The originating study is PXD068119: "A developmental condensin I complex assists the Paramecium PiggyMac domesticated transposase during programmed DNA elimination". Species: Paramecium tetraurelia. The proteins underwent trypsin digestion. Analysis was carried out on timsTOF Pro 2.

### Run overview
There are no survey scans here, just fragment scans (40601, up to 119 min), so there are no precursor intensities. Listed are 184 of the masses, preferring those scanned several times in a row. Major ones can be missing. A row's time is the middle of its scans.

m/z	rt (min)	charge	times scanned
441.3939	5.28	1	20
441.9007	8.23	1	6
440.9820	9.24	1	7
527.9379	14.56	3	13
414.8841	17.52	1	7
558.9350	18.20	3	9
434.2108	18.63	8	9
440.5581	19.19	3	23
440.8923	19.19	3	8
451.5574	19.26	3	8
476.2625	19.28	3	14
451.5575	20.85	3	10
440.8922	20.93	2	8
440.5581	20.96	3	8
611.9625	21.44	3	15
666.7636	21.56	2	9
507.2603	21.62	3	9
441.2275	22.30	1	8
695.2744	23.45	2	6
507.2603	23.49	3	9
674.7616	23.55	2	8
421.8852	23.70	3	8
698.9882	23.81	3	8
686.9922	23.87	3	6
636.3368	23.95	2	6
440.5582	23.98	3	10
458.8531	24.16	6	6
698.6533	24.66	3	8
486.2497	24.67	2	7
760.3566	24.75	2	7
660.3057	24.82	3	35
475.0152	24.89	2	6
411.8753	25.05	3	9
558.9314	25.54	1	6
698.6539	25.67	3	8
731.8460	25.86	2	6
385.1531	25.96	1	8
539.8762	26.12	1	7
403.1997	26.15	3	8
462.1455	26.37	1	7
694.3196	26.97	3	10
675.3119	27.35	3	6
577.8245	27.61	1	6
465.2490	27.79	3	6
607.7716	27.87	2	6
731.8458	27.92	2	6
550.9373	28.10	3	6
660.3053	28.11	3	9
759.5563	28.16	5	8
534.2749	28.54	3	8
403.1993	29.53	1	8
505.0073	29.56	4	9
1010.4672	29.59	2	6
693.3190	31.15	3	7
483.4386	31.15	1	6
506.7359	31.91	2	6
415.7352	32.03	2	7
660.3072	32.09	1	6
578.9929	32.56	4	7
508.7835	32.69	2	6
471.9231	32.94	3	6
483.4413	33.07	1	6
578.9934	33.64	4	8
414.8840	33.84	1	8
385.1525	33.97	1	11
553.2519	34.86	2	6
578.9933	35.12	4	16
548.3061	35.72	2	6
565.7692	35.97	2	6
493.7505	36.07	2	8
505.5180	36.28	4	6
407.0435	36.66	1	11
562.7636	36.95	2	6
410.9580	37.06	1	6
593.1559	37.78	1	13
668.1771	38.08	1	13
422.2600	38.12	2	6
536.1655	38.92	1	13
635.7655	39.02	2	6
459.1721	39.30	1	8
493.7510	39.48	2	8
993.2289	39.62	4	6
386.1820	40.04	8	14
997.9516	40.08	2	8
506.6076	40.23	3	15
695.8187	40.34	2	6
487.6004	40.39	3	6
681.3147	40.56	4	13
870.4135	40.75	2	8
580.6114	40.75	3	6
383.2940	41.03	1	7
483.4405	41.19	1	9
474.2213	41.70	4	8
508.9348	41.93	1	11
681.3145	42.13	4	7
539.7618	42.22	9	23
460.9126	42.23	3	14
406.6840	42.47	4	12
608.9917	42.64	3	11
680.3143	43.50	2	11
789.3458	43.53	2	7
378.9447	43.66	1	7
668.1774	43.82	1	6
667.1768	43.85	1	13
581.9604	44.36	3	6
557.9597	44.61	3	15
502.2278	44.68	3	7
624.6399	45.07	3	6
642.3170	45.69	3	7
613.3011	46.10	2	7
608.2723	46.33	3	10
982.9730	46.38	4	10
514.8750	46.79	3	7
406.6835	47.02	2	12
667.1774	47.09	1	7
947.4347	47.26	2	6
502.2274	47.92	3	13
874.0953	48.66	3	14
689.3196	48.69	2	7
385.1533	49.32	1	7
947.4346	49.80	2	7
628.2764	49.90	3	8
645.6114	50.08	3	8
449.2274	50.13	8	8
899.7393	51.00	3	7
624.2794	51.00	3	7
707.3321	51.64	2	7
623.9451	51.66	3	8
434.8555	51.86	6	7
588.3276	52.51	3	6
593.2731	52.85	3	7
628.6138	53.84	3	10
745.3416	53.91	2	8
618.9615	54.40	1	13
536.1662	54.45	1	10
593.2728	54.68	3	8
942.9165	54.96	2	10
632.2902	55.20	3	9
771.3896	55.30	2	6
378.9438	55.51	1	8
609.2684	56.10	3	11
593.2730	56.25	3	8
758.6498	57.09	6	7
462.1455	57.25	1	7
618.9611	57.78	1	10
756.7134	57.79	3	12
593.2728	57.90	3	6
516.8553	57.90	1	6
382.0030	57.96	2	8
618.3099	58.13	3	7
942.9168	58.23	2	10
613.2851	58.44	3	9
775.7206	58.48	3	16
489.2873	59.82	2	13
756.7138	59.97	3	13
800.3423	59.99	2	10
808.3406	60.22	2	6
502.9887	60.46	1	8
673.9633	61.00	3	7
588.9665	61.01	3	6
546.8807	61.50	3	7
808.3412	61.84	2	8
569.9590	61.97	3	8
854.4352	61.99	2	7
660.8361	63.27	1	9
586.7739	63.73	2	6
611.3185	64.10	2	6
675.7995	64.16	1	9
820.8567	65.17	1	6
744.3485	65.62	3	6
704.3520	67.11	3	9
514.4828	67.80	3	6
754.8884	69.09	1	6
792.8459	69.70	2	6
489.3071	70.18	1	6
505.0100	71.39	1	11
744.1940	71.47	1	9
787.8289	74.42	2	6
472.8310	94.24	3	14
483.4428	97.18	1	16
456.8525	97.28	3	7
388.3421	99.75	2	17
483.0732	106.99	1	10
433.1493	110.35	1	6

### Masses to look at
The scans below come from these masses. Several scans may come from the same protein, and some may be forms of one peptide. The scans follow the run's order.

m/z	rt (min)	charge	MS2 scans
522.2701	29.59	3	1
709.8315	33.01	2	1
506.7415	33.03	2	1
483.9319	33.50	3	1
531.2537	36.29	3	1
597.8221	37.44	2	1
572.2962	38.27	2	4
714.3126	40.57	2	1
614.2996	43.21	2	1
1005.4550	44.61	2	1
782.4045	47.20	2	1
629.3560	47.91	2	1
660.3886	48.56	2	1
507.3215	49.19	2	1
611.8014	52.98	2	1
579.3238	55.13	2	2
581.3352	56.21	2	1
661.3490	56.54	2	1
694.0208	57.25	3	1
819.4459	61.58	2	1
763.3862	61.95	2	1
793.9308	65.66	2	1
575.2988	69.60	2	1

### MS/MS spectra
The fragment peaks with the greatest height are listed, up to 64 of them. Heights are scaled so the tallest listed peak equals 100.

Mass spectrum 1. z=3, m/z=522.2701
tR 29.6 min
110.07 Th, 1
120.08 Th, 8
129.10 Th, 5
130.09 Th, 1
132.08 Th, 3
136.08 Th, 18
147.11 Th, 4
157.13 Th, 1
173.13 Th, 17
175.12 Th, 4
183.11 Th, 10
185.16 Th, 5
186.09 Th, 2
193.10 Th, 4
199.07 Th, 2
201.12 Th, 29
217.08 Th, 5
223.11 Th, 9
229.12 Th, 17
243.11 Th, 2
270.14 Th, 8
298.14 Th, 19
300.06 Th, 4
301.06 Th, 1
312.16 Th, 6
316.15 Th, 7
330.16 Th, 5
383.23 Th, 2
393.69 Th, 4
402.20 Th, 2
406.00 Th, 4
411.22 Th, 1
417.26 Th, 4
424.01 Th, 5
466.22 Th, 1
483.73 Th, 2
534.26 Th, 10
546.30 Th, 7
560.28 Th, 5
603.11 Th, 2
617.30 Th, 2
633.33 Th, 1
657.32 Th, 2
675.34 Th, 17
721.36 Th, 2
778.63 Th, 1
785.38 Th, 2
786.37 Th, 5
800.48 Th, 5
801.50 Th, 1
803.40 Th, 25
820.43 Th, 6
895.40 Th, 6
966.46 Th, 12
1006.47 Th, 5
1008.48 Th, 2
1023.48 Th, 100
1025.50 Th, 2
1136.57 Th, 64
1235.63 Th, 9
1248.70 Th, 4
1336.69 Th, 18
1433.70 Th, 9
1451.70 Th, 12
Fragment annotation:
* 1023.48 = y8
* 1136.57 = y9
* 201.12 = a2
* 803.40 = y6
* 298.14 = internal DTV-H2O
* 136.08 = immonium Y
* 1336.69 = y11
* 229.12 = b2
* 675.34 = y5
* 966.46 = y7
* 1451.70 = y12
* 1433.70 = y12-H2O
* 1235.63 = y10
* 316.15 = internal DTV
* 546.30 = y4
* 312.16 = b3-H2O
* 217.08 = internal DT
* 330.16 = b3
* 786.37 = y6-NH3
* 129.10 = y1-H2O
* 1006.47 = y8-NH3
* 147.11 = y1
* 393.69 = y6-NH3²⁺
* 417.26 = y3
* 483.73 = y7²⁺
* 199.07 = internal DT-H2O
* 402.20 = y6²⁺
* 130.09 = y1-NH3
* 411.22 = b4-H2O
Best hit: IDTVIGYQEENRK
Reliability: confident
Source protein: Uncharacterized protein (GSPATT00037757001, A0CEV1)

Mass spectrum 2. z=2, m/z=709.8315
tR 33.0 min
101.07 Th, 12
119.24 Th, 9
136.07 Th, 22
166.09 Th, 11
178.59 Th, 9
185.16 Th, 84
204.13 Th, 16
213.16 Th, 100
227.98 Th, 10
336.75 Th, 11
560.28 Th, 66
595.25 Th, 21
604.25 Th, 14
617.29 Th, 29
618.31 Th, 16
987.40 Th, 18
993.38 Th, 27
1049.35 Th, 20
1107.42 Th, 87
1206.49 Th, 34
Fragment annotation:
* 213.16 = b2
* 1107.42 = y10
* 185.16 = a2
* 1206.49 = y11
* 993.38 = y9
* 595.25 = y11-NH3²⁺
* 987.40 = b9
* 204.13 = y2
Best hit: VLVNDNGC[Carbamidomethyl]DLDGK
Reliability: fairly confident
Source protein: Ketoreductase domain-containing protein (GSPATT00009600001, A0CR68)

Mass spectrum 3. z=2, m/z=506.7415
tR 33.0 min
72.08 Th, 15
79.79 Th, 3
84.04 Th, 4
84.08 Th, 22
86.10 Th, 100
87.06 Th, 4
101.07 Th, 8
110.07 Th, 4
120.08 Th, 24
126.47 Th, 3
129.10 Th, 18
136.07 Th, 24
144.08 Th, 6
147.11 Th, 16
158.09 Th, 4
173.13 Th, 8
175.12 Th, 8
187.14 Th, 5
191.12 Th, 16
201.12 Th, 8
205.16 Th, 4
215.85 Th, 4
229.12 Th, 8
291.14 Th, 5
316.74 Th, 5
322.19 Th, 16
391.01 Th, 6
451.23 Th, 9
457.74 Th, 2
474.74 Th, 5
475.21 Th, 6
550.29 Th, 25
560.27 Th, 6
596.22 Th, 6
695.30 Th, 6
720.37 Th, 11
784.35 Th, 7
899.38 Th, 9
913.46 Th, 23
Fragment annotation:
* 86.10 = immonium L/I
* 550.29 = y4
* 120.08 = immonium F
* 322.19 = y2
* 72.08 = immonium V
* 451.23 = y3
* 899.38 = y7
* 201.12 = a2
* 175.12 = y1
* 229.12 = b2
* 784.35 = y6
* 474.74 = p-CH4SO²⁺
* 84.04 = immonium E-H2O
* 158.09 = y1-NH3
Best hit: IDSM[Oxidation]VEFR
Reliability: confident
Source protein: Uncharacterized protein (GSPATT00037757001, A0CEV1)

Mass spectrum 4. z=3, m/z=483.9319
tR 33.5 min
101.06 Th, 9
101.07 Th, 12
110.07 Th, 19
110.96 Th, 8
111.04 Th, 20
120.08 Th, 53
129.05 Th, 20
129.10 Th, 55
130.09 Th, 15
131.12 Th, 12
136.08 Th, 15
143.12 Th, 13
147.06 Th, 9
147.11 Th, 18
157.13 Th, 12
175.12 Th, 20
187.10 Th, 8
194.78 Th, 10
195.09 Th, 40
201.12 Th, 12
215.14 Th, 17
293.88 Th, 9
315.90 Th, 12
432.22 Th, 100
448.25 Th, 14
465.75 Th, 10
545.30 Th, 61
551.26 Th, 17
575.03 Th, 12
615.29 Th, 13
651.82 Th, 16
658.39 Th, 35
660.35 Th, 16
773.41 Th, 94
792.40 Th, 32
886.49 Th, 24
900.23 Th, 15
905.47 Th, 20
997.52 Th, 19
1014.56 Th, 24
Fragment annotation:
* 432.22 = y3
* 773.41 = y6
* 545.30 = y4
* 195.09 = internal GH
* 658.39 = y5
* 792.40 = b7
* 886.49 = y7
* 1014.56 = y8
* 175.12 = y1
* 905.47 = b8
* 997.52 = y8-NH3
* 110.07 = immonium H
* 660.35 = b6-NH3
* 101.07 = immonium Q
Best hit: IQGHQIDLIQER
Reliability: confident
Source protein: B box-type domain-containing protein (GSPATT00028657001, A0BGF5)

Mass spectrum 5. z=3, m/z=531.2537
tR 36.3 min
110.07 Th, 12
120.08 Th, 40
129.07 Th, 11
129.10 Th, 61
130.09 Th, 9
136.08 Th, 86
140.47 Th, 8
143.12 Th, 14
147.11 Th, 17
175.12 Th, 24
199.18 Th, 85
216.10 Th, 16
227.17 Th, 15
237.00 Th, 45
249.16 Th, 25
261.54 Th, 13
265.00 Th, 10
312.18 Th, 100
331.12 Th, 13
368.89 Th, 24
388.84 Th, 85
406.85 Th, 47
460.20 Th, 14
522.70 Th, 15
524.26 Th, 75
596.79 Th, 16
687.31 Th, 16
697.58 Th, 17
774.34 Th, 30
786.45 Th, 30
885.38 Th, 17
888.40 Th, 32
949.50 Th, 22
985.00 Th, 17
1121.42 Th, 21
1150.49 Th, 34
Fragment annotation:
* 312.18 = y2
* 136.08 = immonium Y
* 199.18 = a2
* 524.26 = y4
* 120.08 = immonium F
* 1150.49 = y9
* 888.40 = y7
* 774.34 = y6
* 175.12 = y1
* 216.10 = internal SQ
* 687.31 = y5
* 227.17 = b2
* 331.12 = internal SQD
* 110.07 = immonium H
Best hit: LISQDFNSYPDHR
Reliability: confident
Source protein: Exportin-1 C-terminal domain-containing protein (GSPATT00013367001, A0D4D4)

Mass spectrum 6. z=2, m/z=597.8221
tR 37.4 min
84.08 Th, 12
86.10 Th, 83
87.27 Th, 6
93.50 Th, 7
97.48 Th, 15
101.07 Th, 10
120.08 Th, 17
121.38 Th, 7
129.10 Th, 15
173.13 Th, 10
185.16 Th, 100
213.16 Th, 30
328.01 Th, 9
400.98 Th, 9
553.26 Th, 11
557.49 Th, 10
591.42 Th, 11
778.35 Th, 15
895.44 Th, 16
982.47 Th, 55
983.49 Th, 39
Fragment annotation:
* 185.16 = a2
* 86.10 = immonium L/I
* 982.47 = y8
* 213.16 = b2
* 895.44 = y7
* 129.10 = y1-H2O
* 84.08 = immonium K-NH3
* 553.26 = y4
* 101.07 = immonium Q
Best hit: VISIQTYENK
Reliability: fairly confident
Source protein: B box-type domain-containing protein (GSPATT00028657001, A0BGF5)

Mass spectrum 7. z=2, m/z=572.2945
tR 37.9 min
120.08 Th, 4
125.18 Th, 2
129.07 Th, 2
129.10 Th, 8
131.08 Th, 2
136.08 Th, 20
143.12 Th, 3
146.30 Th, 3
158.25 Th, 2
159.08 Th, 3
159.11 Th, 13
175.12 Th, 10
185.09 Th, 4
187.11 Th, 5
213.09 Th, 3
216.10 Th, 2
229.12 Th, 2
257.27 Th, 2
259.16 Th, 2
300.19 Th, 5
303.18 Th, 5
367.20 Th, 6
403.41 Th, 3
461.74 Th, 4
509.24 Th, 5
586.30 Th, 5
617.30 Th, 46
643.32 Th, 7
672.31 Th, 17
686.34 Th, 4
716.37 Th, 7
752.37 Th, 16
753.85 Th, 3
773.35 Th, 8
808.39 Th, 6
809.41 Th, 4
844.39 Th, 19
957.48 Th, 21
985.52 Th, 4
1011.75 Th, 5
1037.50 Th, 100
Fragment annotation:
* 957.48 = y8
* 136.08 = immonium Y
* 844.39 = y7
* 672.31 = y5
* 159.11 = a2
* 175.12 = y1
* 773.35 = y6
* 187.11 = b2
* 300.19 = b3
* 509.24 = y4
Best hit: SVLATYGNYR
Reliability: confident
Source protein: PAZ and PIWI domain protein (PTIWI13, Q3SE57)

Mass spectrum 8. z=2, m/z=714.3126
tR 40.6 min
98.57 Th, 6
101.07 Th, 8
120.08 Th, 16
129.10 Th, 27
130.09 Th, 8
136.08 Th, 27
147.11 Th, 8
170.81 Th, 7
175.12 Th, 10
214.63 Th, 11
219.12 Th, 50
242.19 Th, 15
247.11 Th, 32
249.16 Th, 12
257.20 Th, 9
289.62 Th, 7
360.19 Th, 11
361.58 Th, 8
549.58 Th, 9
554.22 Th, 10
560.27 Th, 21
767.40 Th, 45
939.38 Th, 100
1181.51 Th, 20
Fragment annotation:
* 939.38 = y8
* 219.12 = a2
* 247.11 = b2
* 129.10 = y1-H2O
* 1181.51 = y10
* 120.08 = immonium F
* 360.19 = b3
* 130.09 = y1-NH3
* 147.11 = y1
Best hit: M[Oxidation]VLEPSC[Carbamidomethyl]DFEGK
Reliability: leaning
Source protein: Uncharacterized protein (GSPATT00035972001, A0C7S4), if the peptide is right

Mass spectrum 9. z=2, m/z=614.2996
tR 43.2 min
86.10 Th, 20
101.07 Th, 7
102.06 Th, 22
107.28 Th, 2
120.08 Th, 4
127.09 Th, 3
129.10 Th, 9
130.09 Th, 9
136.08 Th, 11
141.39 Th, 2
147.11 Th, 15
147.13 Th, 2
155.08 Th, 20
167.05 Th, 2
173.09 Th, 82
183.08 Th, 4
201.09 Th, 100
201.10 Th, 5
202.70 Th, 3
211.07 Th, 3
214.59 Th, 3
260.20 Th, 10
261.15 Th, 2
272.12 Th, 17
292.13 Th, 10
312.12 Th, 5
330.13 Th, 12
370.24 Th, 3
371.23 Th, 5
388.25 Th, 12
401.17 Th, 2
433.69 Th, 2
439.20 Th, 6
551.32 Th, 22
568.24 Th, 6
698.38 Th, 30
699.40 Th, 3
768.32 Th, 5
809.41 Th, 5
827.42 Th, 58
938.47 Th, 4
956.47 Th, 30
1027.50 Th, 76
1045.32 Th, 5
Fragment annotation:
* 201.09 = b2
* 173.09 = a2
* 1027.50 = y8
* 827.42 = y6
* 956.47 = y7
* 698.38 = y5
* 551.32 = y4
* 102.06 = immonium E
* 86.10 = immonium L/I
* 272.12 = b3
* 147.11 = y1
* 388.25 = y3
* 330.13 = internal EAE
* 136.08 = immonium Y
* 260.20 = y2
* 292.13 = internal YQ
* 130.09 = y1-NH3
* 129.10 = y1-H2O
* 101.07 = immonium Q
* 439.20 = internal FYQ
* 568.24 = internal EFYQ
* 809.41 = y6-H2O
* 312.12 = internal EAE-H2O
* 371.23 = y3-NH3
* 120.08 = immonium F
* 183.08 = b2-H2O
* 938.47 = y7-H2O
* 370.24 = y3-H2O
* 401.17 = b4
Best hit: AEAEEFYQIK
Reliability: confident
Source protein: Uncharacterized protein (GSPATT00030750001, A0BNJ5)

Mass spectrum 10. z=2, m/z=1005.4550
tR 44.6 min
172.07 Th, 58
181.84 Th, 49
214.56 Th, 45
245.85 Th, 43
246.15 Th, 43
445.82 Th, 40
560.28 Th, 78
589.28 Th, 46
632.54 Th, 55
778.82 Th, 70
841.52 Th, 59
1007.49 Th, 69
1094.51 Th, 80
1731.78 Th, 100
Fragment annotation: none
Best hit: none found

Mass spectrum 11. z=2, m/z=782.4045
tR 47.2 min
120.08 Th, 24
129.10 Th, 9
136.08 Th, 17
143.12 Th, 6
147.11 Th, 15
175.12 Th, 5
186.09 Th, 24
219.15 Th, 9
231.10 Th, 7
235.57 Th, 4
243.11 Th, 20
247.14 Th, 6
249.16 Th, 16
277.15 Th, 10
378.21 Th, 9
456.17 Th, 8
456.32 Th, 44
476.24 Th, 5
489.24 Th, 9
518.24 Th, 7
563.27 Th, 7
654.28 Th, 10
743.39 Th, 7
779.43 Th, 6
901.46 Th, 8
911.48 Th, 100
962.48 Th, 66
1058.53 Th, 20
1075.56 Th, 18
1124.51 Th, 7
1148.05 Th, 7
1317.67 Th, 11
Fragment annotation:
* 962.48 = y9
* 120.08 = immonium F
* 1058.53 = y10-NH3
* 1075.56 = y10
* 147.11 = y1
* 1317.67 = y12
* 219.15 = a2
* 129.10 = y1-H2O
* 489.24 = b4
* 563.27 = y5
* 247.14 = b2
* 476.24 = y4
Best hit: FVNQIGQTLSAEEK
Reliability: fairly confident
Source protein: Radial spoke head protein 9 homolog (GSPATT00031115001, A0BQR9)

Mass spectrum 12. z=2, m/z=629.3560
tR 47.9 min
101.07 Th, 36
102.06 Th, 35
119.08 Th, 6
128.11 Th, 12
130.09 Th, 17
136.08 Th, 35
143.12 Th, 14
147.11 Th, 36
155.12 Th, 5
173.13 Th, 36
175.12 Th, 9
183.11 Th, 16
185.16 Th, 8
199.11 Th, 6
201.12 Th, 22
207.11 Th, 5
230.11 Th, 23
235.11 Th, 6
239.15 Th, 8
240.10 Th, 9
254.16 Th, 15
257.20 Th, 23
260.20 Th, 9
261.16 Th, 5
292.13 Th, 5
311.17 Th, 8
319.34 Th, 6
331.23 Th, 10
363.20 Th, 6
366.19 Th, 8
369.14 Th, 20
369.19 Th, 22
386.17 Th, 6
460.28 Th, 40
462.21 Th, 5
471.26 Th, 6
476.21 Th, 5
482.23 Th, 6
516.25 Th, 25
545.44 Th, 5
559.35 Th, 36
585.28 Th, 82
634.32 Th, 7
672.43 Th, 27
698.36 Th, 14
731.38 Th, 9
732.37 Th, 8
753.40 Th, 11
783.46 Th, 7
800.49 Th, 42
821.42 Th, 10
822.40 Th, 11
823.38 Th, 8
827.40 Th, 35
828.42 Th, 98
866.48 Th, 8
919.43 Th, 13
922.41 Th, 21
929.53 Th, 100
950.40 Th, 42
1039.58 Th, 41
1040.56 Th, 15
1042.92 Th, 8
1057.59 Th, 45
Fragment annotation:
* 929.53 = y8
* 1057.59 = y9
* 800.49 = y7
* 1039.58 = y9-H2O
* 460.28 = y4
* 147.11 = y1
* 173.13 = a2
* 559.35 = y5
* 101.07 = immonium Q
* 102.06 = immonium E
* 672.43 = y6
* 201.12 = b2
* 130.09 = y1-NH3
* 183.11 = b2-H2O
* 1040.56 = y9-NH3
* 331.23 = y3
* 260.20 = y2
* 311.17 = b3-H2O
* 783.46 = y7-NH3
* 386.17 = internal QEQ
Best hit: VTQEQLVEAIK
Reliability: confident
Source protein: HTH La-type RNA-binding domain-containing protein (GSPATT00020048001, A0DTK0)

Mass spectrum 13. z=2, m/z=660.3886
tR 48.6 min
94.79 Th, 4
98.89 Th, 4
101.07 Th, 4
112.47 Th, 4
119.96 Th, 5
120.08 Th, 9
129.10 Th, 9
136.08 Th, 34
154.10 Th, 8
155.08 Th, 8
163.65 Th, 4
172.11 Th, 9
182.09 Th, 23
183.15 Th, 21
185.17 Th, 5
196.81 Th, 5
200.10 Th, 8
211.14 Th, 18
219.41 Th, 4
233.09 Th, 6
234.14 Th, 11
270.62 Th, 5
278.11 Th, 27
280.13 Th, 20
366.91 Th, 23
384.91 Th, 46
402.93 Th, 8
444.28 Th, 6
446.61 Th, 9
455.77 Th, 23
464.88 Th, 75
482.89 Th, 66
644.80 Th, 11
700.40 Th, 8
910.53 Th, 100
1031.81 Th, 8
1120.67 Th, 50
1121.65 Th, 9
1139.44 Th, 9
Fragment annotation:
* 910.53 = y8
* 1120.67 = y10
* 182.09 = b2-H2O
* 455.77 = y8²⁺
* 280.13 = b3-NH3
* 129.10 = y1-H2O
* 172.11 = a2
* 200.10 = b2
* 700.40 = y6
* 444.28 = y4
* 101.07 = a1
Best hit: QAPLPLQQSPLK
Reliability: fairly confident
Source protein: B box-type domain-containing protein (GSPATT00028657001, A0BGF5)

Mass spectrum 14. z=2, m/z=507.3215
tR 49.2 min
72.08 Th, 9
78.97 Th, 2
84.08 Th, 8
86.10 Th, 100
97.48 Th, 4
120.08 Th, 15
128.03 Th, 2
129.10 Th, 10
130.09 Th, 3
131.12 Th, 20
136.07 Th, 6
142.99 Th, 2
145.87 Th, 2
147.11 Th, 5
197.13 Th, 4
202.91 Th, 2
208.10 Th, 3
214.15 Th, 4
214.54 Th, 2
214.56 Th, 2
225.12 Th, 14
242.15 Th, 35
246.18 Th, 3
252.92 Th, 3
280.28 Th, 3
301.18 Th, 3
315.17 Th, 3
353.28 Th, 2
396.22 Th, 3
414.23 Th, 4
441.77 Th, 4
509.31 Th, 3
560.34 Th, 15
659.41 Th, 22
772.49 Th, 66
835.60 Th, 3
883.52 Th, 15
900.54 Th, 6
Fragment annotation:
* 86.10 = immonium L/I
* 772.49 = y7
* 242.15 = b2
* 659.41 = y6
* 560.34 = y5
* 883.52 = y8-NH3
* 225.12 = b2-NH3
* 129.10 = y1-H2O
* 72.08 = immonium V
* 84.08 = immonium K-NH3
* 900.54 = y8
* 147.11 = y1
* 441.77 = y8-H2O²⁺
* 214.15 = a2
* 414.23 = internal LVNS
* 130.09 = y1-NH3
* 315.17 = internal NSL
* 246.18 = y2
Best hit: IQLVNSLVK
Reliability: confident
Source protein: Exportin-1 C-terminal domain-containing protein (GSPATT00013367001, A0D4D4)

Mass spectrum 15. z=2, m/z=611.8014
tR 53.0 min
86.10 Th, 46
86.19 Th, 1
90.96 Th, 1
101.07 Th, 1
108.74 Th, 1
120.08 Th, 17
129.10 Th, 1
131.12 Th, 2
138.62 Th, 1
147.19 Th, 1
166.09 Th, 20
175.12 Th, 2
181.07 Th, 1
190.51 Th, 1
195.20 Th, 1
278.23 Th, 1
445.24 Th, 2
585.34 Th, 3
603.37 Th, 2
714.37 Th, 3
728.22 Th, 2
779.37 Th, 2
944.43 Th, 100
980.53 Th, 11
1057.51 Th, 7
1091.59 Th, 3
Fragment annotation:
* 944.43 = b8
* 86.10 = immonium L/I
* 166.09 = y1
* 120.08 = immonium F
* 1057.51 = b9
* 714.37 = b6
* 585.34 = b5
Best hit: VSRLEEDDIF
Reliability: fairly confident
Source protein: Uncharacterized protein (GSPATT00030750001, A0BNJ5)

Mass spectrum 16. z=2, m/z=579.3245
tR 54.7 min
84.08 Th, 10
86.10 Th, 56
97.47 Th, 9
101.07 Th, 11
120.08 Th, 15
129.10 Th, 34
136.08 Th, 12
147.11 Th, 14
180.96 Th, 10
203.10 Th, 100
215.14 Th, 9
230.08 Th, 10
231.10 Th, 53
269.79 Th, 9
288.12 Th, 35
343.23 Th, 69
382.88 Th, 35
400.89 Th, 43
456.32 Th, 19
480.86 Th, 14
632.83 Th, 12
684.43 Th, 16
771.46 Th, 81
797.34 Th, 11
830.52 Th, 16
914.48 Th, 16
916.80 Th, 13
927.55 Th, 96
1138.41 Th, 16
Fragment annotation:
* 203.10 = a2
* 927.55 = y9
* 771.46 = y7
* 343.23 = y3
* 86.10 = immonium L/I
* 231.10 = b2
* 288.12 = b3
* 129.10 = y1-H2O
* 456.32 = y4
* 684.43 = y6
* 147.11 = y1
* 84.08 = immonium K-NH3
Best hit: TEGVSLDLPVK
Reliability: confident
Source protein: Ketoreductase domain-containing protein (GSPATT00009600001, A0CR68)

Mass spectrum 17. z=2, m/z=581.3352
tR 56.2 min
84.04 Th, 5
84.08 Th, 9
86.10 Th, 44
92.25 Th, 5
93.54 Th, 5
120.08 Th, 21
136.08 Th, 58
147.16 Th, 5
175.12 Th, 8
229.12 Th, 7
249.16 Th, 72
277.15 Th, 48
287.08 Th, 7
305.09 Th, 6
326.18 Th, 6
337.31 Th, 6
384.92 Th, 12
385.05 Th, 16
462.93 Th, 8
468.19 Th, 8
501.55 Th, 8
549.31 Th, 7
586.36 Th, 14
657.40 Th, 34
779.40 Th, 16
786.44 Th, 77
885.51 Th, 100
Fragment annotation:
* 885.51 = y9
* 786.44 = y8
* 249.16 = a2
* 136.08 = immonium Y
* 277.15 = b2
* 86.10 = immonium L/I
* 657.40 = y7
* 586.36 = y6
* 175.12 = y1
* 229.12 = internal VE
* 84.04 = immonium E-H2O
Best hit: YLVEAGAIGLR
Reliability: confident
Source protein: T-complex protein 1 subunit alpha (GSPATT00012928001, A0D326)

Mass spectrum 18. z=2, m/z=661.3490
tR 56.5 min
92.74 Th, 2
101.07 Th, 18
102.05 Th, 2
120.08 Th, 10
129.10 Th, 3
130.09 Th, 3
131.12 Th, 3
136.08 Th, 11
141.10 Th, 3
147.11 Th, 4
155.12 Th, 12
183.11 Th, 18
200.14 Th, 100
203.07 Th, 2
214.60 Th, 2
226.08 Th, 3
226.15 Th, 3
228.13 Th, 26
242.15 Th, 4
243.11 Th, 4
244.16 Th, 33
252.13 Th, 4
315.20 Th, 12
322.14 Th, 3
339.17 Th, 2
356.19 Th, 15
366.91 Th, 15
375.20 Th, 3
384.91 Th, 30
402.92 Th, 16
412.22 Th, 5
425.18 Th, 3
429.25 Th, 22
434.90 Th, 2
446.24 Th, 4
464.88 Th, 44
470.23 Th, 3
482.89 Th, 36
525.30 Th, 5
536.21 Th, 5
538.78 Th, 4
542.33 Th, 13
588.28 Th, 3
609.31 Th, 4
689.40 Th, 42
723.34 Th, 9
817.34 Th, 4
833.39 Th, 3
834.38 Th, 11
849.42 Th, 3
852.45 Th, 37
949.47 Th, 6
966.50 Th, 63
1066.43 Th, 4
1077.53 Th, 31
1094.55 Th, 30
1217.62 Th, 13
Fragment annotation:
* 200.14 = a2
* 966.50 = y8
* 689.40 = y6
* 852.45 = y7
* 244.16 = y2
* 1077.53 = y9-NH3
* 1094.55 = y9
* 228.13 = b2
* 429.25 = y4
* 101.07 = immonium Q
* 356.19 = b3
* 542.33 = y5
* 315.20 = y3
* 136.08 = immonium Y
* 120.08 = immonium F
* 949.47 = y8-NH3
* 525.30 = y5-NH3
* 412.22 = y4-NH3
* 242.15 = internal LQ
* 147.11 = y1
* 446.24 = internal FLNA
* 243.11 = internal QN
* 470.23 = b4
* 226.15 = y2-H2O
* 375.20 = internal FLN
* 129.10 = y1-H2O
* 425.18 = internal NYF
* 130.09 = y1-NH3
* 339.17 = b3-NH3
Best hit: NLQNYFLNAPK
Reliability: confident
Source protein: B box-type domain-containing protein (GSPATT00028657001, A0BGF5)

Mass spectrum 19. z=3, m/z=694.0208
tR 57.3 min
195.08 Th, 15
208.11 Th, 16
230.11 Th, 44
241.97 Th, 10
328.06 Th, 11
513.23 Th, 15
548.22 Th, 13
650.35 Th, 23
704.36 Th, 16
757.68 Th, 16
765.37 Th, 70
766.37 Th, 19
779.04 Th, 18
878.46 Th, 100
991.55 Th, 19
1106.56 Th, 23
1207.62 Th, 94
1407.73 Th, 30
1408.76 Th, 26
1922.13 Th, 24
Fragment annotation:
* 878.46 = y8
* 1207.62 = y11
* 765.37 = y7
* 230.11 = b2
* 1407.73 = y13
* 1106.56 = y10
* 650.35 = y6
* 991.55 = y9
* 704.36 = y13²⁺
Best hit: TQDSQISITDILDSNSSKK
Reliability: fairly confident
Source protein: B box-type domain-containing protein (GSPATT00028657001, A0BGF5)

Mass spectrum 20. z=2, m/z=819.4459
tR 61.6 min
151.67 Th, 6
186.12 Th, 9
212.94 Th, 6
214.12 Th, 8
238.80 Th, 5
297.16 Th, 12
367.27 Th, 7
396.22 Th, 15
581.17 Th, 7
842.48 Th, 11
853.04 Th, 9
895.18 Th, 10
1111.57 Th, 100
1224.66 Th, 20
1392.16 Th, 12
Fragment annotation:
* 1111.57 = y11
* 1224.66 = y12
* 396.22 = b4-H2O
* 297.16 = b3-H2O
* 842.48 = y8
* 186.12 = a2
* 214.12 = b2
Best hit: NVTVLPGDGIGPEITR
Reliability: fairly confident
Source protein: a variant or close relative of Isopropylmalate dehydrogenase-like domain-containing protein (GSPATT00013309001, A0D476)

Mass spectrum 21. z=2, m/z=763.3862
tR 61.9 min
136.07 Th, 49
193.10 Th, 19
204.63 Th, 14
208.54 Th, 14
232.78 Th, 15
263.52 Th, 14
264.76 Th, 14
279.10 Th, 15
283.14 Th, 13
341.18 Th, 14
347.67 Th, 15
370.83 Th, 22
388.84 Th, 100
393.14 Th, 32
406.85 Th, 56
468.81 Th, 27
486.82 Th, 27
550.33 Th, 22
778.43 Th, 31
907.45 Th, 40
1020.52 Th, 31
Fragment annotation:
* 136.07 = immonium Y
* 907.45 = y7
* 393.14 = b3
* 550.33 = y4
* 279.10 = b2
Best hit: YDNLLNNEYLVR
Reliability: fairly confident
Source protein: HTH La-type RNA-binding domain-containing protein (GSPATT00011388001, A0CYC1)

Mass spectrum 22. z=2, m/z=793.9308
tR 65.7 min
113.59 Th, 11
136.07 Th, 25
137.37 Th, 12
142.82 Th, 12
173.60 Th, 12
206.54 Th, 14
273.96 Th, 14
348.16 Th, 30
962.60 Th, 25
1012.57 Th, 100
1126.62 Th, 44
Fragment annotation:
* 1012.57 = y10
* 1126.62 = y11
* 348.16 = b3
* 136.07 = immonium Y
Best hit: SPYINPVSGLVVADR
Reliability: tentative
Source protein: PAZ and PIWI domain protein (PTIWI13, Q3SE57), if the peptide is right

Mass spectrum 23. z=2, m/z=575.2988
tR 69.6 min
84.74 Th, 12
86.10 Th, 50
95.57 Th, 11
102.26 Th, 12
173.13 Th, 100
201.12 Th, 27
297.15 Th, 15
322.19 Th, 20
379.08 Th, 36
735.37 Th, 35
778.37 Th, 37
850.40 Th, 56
Fragment annotation:
* 173.13 = a2
* 850.40 = y7
* 86.10 = immonium L/I
* 735.37 = y6
* 201.12 = b2
* 322.19 = y2
Best hit: SIVDALNDFR
Reliability: fairly confident
Source protein: Uncharacterized protein (GSPATT00037757001, A0CEV1)

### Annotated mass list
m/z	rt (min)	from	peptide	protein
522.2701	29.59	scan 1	IDTVIGYQEENRK	Uncharacterized protein (A0CEV1)
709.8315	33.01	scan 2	VLVNDNGC[Carbamidomethyl]DLDGK	Ketoreductase domain-containing protein (A0CR68)
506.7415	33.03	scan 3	IDSM[Oxidation]VEFR	Uncharacterized protein (A0CEV1)
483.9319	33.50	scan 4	IQGHQIDLIQER	B box-type domain-containing protein (A0BGF5)
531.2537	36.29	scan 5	LISQDFNSYPDHR	Exportin-1 C-terminal domain-containing protein (A0D4D4)
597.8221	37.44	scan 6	VISIQTYENK	B box-type domain-containing protein (A0BGF5)
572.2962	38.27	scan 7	SVLATYGNYR	PTIWI13
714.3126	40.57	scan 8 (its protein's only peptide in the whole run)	M[Oxidation]VLEPSC[Carbamidomethyl]DFEGK (uncertain)	Uncharacterized protein (A0C7S4), if the peptide is right (rests on one peptide)
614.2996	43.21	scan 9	AEAEEFYQIK	Uncharacterized protein (A0BNJ5)
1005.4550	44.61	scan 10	not assigned	-
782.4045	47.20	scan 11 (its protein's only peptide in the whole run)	FVNQIGQTLSAEEK	Radial spoke head protein 9 homolog (A0BQR9) (rests on one peptide)
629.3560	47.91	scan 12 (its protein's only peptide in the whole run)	VTQEQLVEAIK	HTH La-type RNA-binding domain-containing protein (A0DTK0) (rests on one peptide)
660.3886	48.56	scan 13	QAPLPLQQSPLK	B box-type domain-containing protein (A0BGF5)
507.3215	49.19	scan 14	IQLVNSLVK	Exportin-1 C-terminal domain-containing protein (A0D4D4)
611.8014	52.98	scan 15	VSRLEEDDIF	Uncharacterized protein (A0BNJ5)
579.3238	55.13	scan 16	TEGVSLDLPVK	Ketoreductase domain-containing protein (A0CR68)
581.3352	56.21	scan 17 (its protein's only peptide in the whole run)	YLVEAGAIGLR	T-complex protein 1 subunit alpha (A0D326) (rests on one peptide)
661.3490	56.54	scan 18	NLQNYFLNAPK	B box-type domain-containing protein (A0BGF5)
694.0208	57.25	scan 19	TQDSQISITDILDSNSSKK	B box-type domain-containing protein (A0BGF5)
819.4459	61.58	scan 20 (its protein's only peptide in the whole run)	NVTVLPGDGIGPEITR	a variant or close relative of Isopropylmalate dehydrogenase-like domain-containing protein (A0D476) (rests on one peptide)
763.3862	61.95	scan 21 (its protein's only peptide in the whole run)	YDNLLNNEYLVR	HTH La-type RNA-binding domain-containing protein (A0CYC1) (rests on one peptide)
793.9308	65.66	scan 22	SPYINPVSGLVVADR (uncertain)	PTIWI13, if the peptide is right
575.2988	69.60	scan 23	SIVDALNDFR	Uncharacterized protein (A0CEV1)

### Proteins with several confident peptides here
- Scans 1, 3 and 23: 3 peptides of Uncharacterized protein (GSPATT00037757001, A0CEV1). These scans cover residues 125-137, 229-238 and 291-298 of its 357 residues.
- Scans 2 and 16: 2 peptides of Ketoreductase domain-containing protein (GSPATT00009600001, A0CR68). These scans cover residues 35-47 and 252-262 of its 310 residues.
- Scans 4, 6, 13, 18 and 19: 5 peptides of B box-type domain-containing protein (GSPATT00028657001, A0BGF5). These scans cover residues 164-175, 207-217, 314-332, 385-396 and 600-609 of its 719 residues.
- Scans 5 and 14: 2 peptides of Exportin-1 C-terminal domain-containing protein (GSPATT00013367001, A0D4D4). These scans cover residues 173-181 and 358-370 of its 572 residues.
- Scans 9 and 15: 2 peptides of Uncharacterized protein (GSPATT00030750001, A0BNJ5). These scans cover residues 158-167 and 314-323 of its 323 residues.